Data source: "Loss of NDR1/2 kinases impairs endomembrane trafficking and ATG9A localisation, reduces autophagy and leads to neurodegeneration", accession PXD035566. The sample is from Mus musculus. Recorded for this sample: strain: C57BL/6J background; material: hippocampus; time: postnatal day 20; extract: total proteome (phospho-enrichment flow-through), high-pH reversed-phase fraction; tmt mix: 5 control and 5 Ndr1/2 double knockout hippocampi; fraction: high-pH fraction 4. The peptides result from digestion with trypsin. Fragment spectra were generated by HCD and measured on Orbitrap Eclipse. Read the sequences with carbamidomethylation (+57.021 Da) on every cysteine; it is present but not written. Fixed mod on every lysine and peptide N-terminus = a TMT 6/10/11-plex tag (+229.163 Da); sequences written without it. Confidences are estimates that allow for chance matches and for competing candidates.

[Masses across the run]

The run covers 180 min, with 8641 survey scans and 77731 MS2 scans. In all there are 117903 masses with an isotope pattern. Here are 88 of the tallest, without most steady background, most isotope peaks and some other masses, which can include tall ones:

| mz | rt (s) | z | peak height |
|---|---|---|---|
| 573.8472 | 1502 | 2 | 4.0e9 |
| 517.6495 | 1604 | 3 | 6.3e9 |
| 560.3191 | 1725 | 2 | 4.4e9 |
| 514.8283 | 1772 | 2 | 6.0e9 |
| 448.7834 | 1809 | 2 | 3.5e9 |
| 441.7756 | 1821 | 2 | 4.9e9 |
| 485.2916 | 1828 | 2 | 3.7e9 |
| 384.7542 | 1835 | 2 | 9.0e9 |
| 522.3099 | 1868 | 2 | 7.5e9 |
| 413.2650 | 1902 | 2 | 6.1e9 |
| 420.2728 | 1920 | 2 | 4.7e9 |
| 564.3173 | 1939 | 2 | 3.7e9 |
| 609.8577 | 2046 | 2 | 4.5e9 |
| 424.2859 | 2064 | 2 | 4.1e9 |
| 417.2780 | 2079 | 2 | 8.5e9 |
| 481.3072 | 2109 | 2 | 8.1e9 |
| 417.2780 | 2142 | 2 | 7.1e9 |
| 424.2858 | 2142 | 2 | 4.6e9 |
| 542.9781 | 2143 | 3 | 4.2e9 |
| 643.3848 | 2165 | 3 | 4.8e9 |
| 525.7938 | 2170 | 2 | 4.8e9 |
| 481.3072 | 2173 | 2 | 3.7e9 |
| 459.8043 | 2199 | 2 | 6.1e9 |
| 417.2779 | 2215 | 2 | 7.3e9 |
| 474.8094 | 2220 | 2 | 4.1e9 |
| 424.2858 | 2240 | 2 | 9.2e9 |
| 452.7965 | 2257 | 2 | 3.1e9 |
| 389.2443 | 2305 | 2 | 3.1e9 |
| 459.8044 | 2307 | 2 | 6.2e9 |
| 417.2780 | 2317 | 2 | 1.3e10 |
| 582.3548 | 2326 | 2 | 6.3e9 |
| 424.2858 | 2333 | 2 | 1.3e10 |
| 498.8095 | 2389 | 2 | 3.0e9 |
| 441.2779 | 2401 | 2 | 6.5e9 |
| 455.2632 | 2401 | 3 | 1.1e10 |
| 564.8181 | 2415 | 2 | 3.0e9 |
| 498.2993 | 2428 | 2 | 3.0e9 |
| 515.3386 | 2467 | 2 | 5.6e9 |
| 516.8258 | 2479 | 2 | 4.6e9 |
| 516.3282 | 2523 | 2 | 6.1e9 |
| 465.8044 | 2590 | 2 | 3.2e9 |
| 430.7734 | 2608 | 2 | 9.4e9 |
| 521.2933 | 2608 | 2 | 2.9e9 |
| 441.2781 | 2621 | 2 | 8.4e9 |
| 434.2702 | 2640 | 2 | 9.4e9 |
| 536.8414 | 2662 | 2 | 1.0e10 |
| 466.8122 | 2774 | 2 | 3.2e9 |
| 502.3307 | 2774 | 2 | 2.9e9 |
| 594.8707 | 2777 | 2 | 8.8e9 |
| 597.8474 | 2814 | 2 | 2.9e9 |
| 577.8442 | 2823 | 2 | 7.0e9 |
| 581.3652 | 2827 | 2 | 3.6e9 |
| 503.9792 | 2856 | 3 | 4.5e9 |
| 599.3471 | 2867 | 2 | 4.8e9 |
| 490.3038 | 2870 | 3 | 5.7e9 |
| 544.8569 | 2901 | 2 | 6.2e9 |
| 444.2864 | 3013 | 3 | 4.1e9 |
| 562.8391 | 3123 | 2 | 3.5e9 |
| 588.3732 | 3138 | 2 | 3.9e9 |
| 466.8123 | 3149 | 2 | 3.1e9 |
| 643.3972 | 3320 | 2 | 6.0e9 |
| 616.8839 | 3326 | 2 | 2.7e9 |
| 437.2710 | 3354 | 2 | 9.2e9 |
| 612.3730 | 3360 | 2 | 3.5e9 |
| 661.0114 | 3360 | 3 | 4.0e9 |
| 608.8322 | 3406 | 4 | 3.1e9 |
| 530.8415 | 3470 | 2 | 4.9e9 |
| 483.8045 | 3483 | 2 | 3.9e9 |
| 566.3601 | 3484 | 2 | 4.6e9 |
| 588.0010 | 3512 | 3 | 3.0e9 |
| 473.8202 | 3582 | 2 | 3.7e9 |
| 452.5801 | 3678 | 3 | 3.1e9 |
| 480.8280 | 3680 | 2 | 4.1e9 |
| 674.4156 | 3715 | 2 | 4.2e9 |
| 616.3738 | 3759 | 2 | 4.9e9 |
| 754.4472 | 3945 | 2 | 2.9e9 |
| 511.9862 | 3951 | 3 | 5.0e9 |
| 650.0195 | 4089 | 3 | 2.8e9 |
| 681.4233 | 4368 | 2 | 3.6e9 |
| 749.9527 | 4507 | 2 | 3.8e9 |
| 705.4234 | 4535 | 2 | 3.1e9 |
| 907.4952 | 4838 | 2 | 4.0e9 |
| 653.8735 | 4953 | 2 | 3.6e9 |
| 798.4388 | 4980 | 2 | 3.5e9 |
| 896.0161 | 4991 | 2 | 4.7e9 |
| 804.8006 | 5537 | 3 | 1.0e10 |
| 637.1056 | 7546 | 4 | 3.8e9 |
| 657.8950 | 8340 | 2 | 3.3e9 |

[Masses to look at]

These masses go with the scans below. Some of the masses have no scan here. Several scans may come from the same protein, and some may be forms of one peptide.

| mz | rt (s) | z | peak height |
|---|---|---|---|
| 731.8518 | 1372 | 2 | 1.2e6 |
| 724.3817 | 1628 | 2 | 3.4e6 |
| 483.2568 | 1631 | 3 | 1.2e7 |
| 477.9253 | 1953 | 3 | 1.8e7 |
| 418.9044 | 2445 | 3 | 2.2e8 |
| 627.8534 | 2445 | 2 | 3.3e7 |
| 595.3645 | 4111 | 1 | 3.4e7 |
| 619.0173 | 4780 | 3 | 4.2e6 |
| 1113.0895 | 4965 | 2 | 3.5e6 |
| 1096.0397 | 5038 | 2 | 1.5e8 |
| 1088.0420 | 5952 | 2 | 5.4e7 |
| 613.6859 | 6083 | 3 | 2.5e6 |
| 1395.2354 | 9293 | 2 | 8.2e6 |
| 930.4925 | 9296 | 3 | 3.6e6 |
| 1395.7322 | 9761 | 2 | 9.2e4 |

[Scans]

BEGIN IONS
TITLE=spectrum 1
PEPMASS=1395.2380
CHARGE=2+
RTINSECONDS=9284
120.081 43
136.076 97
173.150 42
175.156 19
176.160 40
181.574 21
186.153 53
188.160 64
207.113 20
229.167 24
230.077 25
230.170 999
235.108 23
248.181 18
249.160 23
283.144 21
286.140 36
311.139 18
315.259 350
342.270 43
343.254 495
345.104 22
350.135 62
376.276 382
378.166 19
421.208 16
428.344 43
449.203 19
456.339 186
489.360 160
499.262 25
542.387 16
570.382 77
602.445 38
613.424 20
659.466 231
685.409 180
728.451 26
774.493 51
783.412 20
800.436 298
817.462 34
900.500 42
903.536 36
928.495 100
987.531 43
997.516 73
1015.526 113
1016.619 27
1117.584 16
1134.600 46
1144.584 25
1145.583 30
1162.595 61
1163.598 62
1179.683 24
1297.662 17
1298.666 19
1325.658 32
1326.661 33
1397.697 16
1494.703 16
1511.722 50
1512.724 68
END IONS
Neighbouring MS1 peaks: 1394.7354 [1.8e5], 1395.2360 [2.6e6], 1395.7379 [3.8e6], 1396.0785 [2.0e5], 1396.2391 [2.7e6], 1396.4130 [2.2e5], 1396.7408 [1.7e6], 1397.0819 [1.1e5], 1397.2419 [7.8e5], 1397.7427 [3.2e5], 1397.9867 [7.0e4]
Peak identities: whole tag (230.170) | b1 (343.254) | y1 (376.276) | a1 (315.259) | b5 (800.436) | y4 (659.466) | b2 (456.339) | b4 (685.409) | y2 (489.360) | b7 (1015.526) | b6 (928.495) | imm. Y (136.076) | b3 (570.382) | b7-H2O (997.516) | b11 isotope (1512.724) | b8 isotope (1163.598) | int YAD (350.135) | b8 (1162.595) | y5 (774.493) | b11 (1511.722) | a8 (1134.600) | a2 (428.344) | imm. F (120.081) | a7 (987.531) | a6 (900.500) | y3 (602.445) | y6 (903.536) | int ADV (286.140) | b9 isotope (1326.661) | b9 (1325.658) | b8-H2O isotope (1145.583) | y7 (1016.619) | b8-H2O (1144.584) | int ND (230.077) | y8 (1179.683) | int SF (235.108) | int NDD (345.104) | int FY-CO (283.144) | int SF-CO (207.113) | b5-NH3 (783.412) | a9 isotope (1298.666) | int YADV (449.203) | int DVY (378.166) | int FY (311.139) | a9 (1297.662) | b11-NH3 (1494.703) | a3 (542.387)
Possible identities: {"IINDDQSFYADVYLEDGLIK": "99%"}
Protein: Dihydropyrimidinase-related protein 1 (Crmp1, P97427)

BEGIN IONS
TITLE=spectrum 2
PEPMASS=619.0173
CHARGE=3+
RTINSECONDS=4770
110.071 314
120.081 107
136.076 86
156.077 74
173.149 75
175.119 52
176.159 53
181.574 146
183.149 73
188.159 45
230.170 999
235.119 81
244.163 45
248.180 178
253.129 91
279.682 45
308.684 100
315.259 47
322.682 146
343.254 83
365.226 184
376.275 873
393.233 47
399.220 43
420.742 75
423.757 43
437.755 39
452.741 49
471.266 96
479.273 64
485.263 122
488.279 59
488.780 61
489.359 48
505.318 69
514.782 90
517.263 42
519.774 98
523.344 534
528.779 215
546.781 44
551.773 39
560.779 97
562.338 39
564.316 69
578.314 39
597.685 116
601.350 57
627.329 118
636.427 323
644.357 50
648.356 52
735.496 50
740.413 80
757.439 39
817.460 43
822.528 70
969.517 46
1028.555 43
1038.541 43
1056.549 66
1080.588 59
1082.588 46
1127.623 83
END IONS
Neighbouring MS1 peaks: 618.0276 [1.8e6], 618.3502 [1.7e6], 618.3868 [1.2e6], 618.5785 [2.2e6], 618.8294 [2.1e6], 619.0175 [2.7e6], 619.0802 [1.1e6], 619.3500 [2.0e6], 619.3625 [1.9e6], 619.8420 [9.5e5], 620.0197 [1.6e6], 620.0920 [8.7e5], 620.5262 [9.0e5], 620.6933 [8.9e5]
Peak identities: whole tag (230.170) | y1 (376.275) | y2 (523.344) | y3 (636.427) | b3++ (322.682) | b3-NH3 (627.329) | precursor-CH4SO+++ (597.685) | imm. F (120.081) | b7++ (560.779) | b4-NH3 (740.413) | y5 (822.528) | b7-CH4SO (1056.549) | y7-H2O (1080.588) | b3 (644.357) | y4 (735.496) | b5++ (452.741) | b6-CH4SO (969.517) | b6++ (517.263) | b7-H2O++ (551.773) | b4 (757.439)
Possible identities: {"REEIM(ox)ESVLFK": "99%"}
Protein: Ataxin-2 (Atxn2, O70305)

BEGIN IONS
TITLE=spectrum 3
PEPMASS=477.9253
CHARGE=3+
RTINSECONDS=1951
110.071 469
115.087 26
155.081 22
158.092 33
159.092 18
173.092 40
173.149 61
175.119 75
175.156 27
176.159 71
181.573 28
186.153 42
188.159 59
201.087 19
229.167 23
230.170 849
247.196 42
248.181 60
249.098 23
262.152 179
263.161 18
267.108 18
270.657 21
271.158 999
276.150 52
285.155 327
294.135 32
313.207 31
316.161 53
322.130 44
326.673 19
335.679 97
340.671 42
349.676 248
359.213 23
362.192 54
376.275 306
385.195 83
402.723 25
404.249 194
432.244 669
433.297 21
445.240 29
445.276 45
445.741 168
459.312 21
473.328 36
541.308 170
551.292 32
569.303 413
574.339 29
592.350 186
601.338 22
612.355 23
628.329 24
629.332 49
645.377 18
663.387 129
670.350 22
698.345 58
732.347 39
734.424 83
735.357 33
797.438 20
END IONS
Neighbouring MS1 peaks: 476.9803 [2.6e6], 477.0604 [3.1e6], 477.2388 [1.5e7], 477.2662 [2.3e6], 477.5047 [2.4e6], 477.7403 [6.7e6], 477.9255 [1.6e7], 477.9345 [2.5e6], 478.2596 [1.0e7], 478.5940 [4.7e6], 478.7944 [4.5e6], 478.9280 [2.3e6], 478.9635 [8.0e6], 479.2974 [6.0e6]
Peak identities: whole tag (230.170) | b1 (432.244) | imm. H (110.071) | b2 (569.303) | b2++ (285.155) | y1 (376.275) | b3++ (349.676) | a1 (404.249) | y3 (592.350) | a2 (541.308) | y4 (663.387) | b4++ (385.195) | y5 (734.424) | b3 (698.345) | b2-H2O++ (276.150) | b3-H2O++ (340.671) | int EA-CO (173.092) | b2-H2O (551.292) | y3-H2O (574.339) | int HE-H2O (249.098) | a3 (670.350) | y2-H2O (459.312) | int EA (201.087) | imm. W (159.092) | int HE (267.108) | y4-H2O (645.377)
Possible identities: {"W(ox)HEAADTK": "75%"}
Protein: Dihydropyrimidinase-related protein 1 (Crmp1, P97427), if the peptide is right

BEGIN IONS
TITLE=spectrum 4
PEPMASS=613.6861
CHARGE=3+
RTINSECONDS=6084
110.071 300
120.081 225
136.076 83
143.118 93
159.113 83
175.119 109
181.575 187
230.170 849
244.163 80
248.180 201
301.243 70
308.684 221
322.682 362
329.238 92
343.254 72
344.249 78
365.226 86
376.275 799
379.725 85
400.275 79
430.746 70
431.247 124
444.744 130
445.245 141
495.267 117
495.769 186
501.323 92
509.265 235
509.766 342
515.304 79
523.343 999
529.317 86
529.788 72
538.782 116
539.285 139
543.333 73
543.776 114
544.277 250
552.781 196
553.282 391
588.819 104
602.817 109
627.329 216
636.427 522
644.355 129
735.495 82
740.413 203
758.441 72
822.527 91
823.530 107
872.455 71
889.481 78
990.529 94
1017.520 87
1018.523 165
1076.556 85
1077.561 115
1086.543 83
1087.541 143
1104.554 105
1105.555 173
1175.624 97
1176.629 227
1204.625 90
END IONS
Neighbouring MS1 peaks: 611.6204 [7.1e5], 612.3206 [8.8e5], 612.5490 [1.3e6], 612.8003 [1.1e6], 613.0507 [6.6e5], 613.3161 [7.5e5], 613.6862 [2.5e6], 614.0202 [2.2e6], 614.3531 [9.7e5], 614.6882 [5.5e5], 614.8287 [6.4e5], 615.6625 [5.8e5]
Against scan 2, this peptide measures about 15.99 Da lighter. Shared peaks include that scan's b3, b3++, y1, y2, y3, y4 and y5. Shifted by that mass, divided by the ion's charge: scan 2's b5++ to 444.744, b6++ to 509.265, b7++ to 552.781.
Peak identities: y2 (523.343) | whole tag (230.170) | y1 (376.275) | y3 (636.427) | b3++ (322.682) | b6++ (509.265) | imm. F (120.081) | b3-NH3 (627.329) | b4-NH3 (740.413) | b7++ (552.781) | b5++ isotope (445.245) | b5++ (444.744) | b3 (644.355) | b7-H2O++ (543.776) | b7 (1104.554) | y5 (822.527) | b6 (1017.520) | a7 (1076.556) | b7-H2O (1086.543) | y4 (735.495)
Possible identities: {"REEIMESVLFK": "99%"}
Protein: Ataxin-2 (Atxn2, O70305)

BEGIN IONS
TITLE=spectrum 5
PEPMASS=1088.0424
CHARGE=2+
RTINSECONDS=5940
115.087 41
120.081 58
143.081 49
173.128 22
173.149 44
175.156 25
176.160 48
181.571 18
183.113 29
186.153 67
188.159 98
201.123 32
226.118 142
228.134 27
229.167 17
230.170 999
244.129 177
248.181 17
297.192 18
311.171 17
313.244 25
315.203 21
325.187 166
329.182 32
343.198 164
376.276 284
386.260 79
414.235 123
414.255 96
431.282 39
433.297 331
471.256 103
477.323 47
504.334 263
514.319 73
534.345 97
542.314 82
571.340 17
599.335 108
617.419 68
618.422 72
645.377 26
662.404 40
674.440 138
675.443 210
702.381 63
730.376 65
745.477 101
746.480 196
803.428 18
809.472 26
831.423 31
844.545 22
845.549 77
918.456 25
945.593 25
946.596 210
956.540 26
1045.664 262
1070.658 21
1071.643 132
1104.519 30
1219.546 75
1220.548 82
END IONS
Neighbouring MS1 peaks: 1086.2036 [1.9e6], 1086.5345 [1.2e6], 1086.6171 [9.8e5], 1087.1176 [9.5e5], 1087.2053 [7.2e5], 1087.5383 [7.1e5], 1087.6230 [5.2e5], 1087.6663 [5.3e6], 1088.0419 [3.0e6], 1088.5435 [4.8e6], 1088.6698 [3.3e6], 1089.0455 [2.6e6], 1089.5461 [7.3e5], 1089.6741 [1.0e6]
Peak identities: whole tag (230.170) | y1 (376.276) | b4 (599.335) | y3 (534.345) | b2 (414.255) | b10 isotope (1220.548) | b3 (542.314) | a2 (386.260) | b10 (1219.546) | a3 (514.319) | b5 (730.376) | a5 (702.381) | imm. F (120.081) | y2 (477.323) | y4 (662.404) | b6 (831.423) | b9 (1104.519) | y4-NH3 (645.377) | y6 (956.540) | y5 (809.472) | b7 (918.456) | a6 (803.428) | a4 (571.340)
Possible identities: {"PSQGMTSADDFFQGTK": "99%"}
Protein: Dihydropyrimidinase-related protein 1 (Crmp1, P97427)

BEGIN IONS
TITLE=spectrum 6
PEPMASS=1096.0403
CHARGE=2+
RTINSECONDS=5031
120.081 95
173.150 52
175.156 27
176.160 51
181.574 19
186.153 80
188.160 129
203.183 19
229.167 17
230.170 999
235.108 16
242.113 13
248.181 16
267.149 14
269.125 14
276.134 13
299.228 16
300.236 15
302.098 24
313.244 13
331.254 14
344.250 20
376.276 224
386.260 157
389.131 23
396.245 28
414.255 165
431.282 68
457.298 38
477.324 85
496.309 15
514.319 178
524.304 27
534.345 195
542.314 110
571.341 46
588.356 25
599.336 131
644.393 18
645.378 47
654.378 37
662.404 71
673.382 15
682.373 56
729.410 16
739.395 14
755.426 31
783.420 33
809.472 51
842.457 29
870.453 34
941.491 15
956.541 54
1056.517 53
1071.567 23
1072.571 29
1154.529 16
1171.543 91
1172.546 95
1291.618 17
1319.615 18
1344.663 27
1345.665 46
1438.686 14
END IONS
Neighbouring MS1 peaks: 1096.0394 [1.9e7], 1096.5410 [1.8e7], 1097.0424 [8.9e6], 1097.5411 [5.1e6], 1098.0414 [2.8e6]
Against scan 5, this peptide measures about 16.00 Da heavier. Shared peaks include scan 5's b3, b4, y1, y2, y3, y4, y5 and y6.
Peak identities: whole tag (230.170) | y1 (376.276) | y3 (534.345) | a3 (514.319) | b2 (414.255) | a2 (386.260) | b4 (599.336) | b3 (542.314) | b10-CH4SO isotope (1172.546) | imm. F (120.081) | b10-CH4SO (1171.543) | y2 (477.324) | y4 (662.404) | b5-CH4SO (682.373) | y6 (956.541) | b9-CH4SO (1056.517) | y5 (809.472) | y4-NH3 (645.378) | a4 (571.341) | b7-CH4SO (870.453) | b6-CH4SO (783.420) | y7 isotope (1072.571) | b2-H2O (396.245) | b3-H2O (524.304) | y10 (1344.663) | int ADD (302.098) | int SADD (389.131) | y7 (1071.567) | y4-H2O (644.393) | a1 (299.228) | b8-CH4SO (941.491) | int FQ (276.134)
Possible identities: {"PSQGM(ox)TSADDFFQGTK": "99%"}
Protein: Dihydropyrimidinase-related protein 1 (Crmp1, P97427)

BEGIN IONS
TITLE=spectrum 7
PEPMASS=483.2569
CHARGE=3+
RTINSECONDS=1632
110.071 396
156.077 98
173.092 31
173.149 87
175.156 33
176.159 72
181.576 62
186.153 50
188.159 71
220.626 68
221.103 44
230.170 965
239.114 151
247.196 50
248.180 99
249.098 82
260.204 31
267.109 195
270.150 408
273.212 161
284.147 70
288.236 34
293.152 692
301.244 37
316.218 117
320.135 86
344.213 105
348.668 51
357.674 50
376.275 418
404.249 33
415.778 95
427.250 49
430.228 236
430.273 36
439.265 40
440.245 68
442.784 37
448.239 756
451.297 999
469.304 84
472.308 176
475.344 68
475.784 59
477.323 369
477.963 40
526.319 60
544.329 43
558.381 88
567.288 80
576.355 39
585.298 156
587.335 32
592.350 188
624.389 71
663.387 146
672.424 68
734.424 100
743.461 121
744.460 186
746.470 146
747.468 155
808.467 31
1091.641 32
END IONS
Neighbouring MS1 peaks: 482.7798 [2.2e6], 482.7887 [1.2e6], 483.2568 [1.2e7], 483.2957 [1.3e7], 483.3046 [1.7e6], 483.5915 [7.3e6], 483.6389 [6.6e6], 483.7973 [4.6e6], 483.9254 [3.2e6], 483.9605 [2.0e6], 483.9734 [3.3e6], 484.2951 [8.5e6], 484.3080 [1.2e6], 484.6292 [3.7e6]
Peak identities: whole tag (230.170) | b1 (448.239) | b2++ (293.152) | y1 (376.275) | imm. H (110.071) | y2 (477.323) | y3 (592.350) | b2 (585.298) | y4 (663.387) | y5 (734.424) | b2-H2O (567.288) | b2-H2O++ (284.147) | b3-H2O++ (348.668) | b3++ (357.674)
Possible identities: {"W(diox)HEAADTK": "90%"}
Protein: Dihydropyrimidinase-related protein 1 (Crmp1, P97427)

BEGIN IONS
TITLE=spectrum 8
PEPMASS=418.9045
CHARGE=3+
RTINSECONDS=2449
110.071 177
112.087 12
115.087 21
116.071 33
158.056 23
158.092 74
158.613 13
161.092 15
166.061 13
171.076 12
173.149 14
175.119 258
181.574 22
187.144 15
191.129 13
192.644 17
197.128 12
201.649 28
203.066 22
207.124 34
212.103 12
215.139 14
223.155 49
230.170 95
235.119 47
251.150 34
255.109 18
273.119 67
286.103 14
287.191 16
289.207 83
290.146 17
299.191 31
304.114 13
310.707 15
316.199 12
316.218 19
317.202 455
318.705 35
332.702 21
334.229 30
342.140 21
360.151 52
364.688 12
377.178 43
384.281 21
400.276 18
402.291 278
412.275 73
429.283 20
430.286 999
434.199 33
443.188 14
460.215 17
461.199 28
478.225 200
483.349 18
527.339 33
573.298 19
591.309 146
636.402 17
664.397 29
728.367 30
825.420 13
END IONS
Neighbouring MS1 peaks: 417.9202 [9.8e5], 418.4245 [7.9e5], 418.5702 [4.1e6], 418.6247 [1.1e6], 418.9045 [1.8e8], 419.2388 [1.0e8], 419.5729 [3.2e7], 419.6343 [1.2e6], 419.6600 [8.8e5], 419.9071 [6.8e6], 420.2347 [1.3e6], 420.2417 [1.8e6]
Peak identities: b2 (430.286) | b1 (317.202) | a2 (402.291) | y1 (175.119) | y4 (478.225) | imm. H (110.071) | y5 (591.309) | whole tag (230.170) | a1 (289.207) | y1-NH3 (158.092) | b2-H2O (412.275) | y2-NH3 (273.119) | y3-NH3 (360.151) | int HI-CO (223.155) | int PH (235.119) | y3 (377.178) | int HI (251.150) | int PH-CO (207.124) | b3 (527.339) | y6 (728.367) | b4 (664.397) | y4-NH3 (461.199) | int SD (203.066) | b4++ (332.702) | y5-H2O (573.298) | y2 (290.146) | a4 (636.402) | y4-H2O (460.215) | int IT-CO (187.144) | int IT (215.139) | int TSD-H2O (286.103) | y7 (825.420) | int TSD (304.114) | y6++ (364.688) | imm. R-NH3 (112.087) | int IT-H2O (197.128)
Possible identities: {"SIPHITSDR": "99%"}
Protein: Dihydropyrimidinase-related protein 1 (Crmp1, P97427)

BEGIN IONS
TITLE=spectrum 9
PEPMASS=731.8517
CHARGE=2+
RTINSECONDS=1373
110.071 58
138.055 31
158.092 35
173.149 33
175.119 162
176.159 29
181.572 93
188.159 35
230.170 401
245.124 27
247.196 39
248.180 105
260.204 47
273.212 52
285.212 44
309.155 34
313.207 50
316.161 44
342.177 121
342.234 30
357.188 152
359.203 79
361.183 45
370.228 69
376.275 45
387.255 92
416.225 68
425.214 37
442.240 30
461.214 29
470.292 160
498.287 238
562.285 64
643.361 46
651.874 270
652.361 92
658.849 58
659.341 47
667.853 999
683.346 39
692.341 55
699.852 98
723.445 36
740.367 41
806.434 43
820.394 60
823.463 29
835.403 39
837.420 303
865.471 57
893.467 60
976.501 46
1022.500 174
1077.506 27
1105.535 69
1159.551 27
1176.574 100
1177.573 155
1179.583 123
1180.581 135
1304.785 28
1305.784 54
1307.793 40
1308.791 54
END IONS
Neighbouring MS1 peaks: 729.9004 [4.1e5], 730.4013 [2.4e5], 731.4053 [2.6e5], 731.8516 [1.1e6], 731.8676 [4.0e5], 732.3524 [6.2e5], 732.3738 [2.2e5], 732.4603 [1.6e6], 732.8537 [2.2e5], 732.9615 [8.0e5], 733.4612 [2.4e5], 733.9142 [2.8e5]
Peak identities: whole tag (230.170) | y9-CH4SO (837.420) | b3-CH4SO (498.287) | y11-CH4SO (1022.500) | y1 (175.119) | y3-NH3 (342.177) | precursor-CH4SO++ (699.852) | b5-CH4SO (652.361) | y3 (359.203) | b2-CH4SO (370.228) | b2-H2O (416.225) | b3 (562.285) | b8-CH4SO (893.467) | b4 (659.341) | b7-CH4SO (806.434) | y8-CH4SO (740.367) | y7-CH4SO (683.346) | y1-NH3 (158.092) | y4-CH4SO (442.240) | y2-NH3 (245.124)
Possible identities: {"M(ox)GQPGPGSM(ox)PSR": "90%"}
Protein: Ataxin-2 (Atxn2, O70305)

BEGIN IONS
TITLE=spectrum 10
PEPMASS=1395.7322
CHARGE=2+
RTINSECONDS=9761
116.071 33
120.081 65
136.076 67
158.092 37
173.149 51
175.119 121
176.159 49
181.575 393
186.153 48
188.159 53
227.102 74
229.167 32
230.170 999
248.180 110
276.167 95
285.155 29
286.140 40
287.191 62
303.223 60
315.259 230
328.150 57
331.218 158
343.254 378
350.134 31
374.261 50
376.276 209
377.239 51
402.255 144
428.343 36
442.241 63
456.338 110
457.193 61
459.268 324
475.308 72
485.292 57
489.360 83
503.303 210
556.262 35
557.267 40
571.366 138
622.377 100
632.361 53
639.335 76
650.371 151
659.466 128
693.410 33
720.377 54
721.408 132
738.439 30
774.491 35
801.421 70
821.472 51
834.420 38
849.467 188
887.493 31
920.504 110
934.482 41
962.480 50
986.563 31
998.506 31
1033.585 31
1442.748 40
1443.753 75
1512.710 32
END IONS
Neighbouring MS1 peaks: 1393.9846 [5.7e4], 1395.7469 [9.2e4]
Against scan 1, this peptide measures about 0.99 Da heavier. The peaks in common include scan 1's b1, b2, y1, y2, y4 and y5. Shifted by that mass: that scan's b3 to 571.366, b5 to 801.421, b11 to 1512.710.
Peak identities: whole tag (230.170) | b1 (343.254) | a1 (315.259) | y1 (376.276) | b3 (571.366) | y4 (659.466) | b2 (456.338) | y2 (489.360) | b5 (801.421) | imm. Y (136.076) | imm. F (120.081) | int ADV (286.140) | a2 (428.343) | y5 (774.491) | b11 (1512.710) | b7-H2O (998.506) | int YAD (350.134)
Possible identities: {"IIN(deam)DDQSFYADVYLEDGLIK": "80%"}
Protein: Dihydropyrimidinase-related protein 1 (Crmp1, P97427), if the peptide is right

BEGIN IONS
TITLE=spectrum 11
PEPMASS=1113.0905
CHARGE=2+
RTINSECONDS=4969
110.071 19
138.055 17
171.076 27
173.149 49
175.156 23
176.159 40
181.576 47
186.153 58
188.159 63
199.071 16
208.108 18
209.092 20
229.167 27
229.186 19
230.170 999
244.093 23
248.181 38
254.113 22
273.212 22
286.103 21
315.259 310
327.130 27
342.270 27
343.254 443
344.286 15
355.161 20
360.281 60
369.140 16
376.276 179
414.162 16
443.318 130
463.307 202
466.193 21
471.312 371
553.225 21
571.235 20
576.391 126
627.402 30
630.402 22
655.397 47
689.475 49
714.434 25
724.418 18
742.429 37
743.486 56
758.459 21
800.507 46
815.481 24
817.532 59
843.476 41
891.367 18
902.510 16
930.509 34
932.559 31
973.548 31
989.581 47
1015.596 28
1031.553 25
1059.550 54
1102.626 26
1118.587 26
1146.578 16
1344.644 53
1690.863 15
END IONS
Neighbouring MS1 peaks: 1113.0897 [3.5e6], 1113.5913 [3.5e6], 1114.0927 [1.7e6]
Peak identities: whole tag (230.170) | b1 (343.254) | b2 (471.312) | a1 (315.259) | y2 (463.307) | y1 (376.276) | a2 (443.318) | y3 (576.391) | y5 (817.532) | b8 (1059.550) | b11-CH4SO (1344.644) | y4 (689.475) | b4 (655.397) | y5-NH3 (800.507) | b6 (843.476) | b5 (742.429) | b7 (930.509) | y6 (932.559) | a4 (627.402) | y7-CH4SO (1015.596) | y8-CH4SO (1102.626) | a9 (1118.587) | a5 (714.434) | a8 (1031.553) | a6 (815.481) | int DQ (244.093) | b5-H2O (724.418) | a7 (902.510) | b9 (1146.578) | y14-CH4SO (1690.863)
Possible identities: {"LQPSSTSESM(ox)DQLLSK": "99%"}
Protein: Ataxin-2 (Atxn2, O70305)

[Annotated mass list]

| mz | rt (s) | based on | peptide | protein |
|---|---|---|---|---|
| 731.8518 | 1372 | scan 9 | M(ox)GQPGPGSM(ox)PSR | Atxn2 |
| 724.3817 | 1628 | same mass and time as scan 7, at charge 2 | W(diox)HEAADTK | Crmp1 |
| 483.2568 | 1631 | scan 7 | W(diox)HEAADTK | Crmp1 |
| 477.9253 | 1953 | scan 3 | W(ox)HEAADTK (uncertain) | Crmp1, if the peptide is right |
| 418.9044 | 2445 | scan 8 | SIPHITSDR | Crmp1 |
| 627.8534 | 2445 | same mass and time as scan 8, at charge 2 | SIPHITSDR | Crmp1 |
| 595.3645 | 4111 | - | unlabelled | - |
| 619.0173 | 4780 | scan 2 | REEIM(ox)ESVLFK | Atxn2 |
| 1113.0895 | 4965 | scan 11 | LQPSSTSESM(ox)DQLLSK | Atxn2 |
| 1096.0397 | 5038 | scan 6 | PSQGM(ox)TSADDFFQGTK | Crmp1 |
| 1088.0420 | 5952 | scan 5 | PSQGMTSADDFFQGTK | Crmp1 |
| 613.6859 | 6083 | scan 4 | REEIMESVLFK | Atxn2 |
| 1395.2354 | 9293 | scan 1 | IINDDQSFYADVYLEDGLIK | Crmp1 |
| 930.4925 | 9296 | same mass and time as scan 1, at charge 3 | IINDDQSFYADVYLEDGLIK | Crmp1 |
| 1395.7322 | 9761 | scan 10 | IIN(deam)DDQSFYADVYLEDGLIK (uncertain) | Crmp1, if the peptide is right |

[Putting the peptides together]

- Scans 1, 5, 6, 7 and 8: 4 peptides of Dihydropyrimidinase-related protein 1 (Crmp1, P97427). These scans cover residues 8-16, 24-43, 79-94 and 123-130 of its 572 residues. Scans 3 and 10 may belong here too.
- Scans 2, 4, 9 and 11: 3 peptides of Ataxin-2 (Atxn2, O70305). These scans cover residues 291-301, 485-496 and 775-790 of its 1285 residues.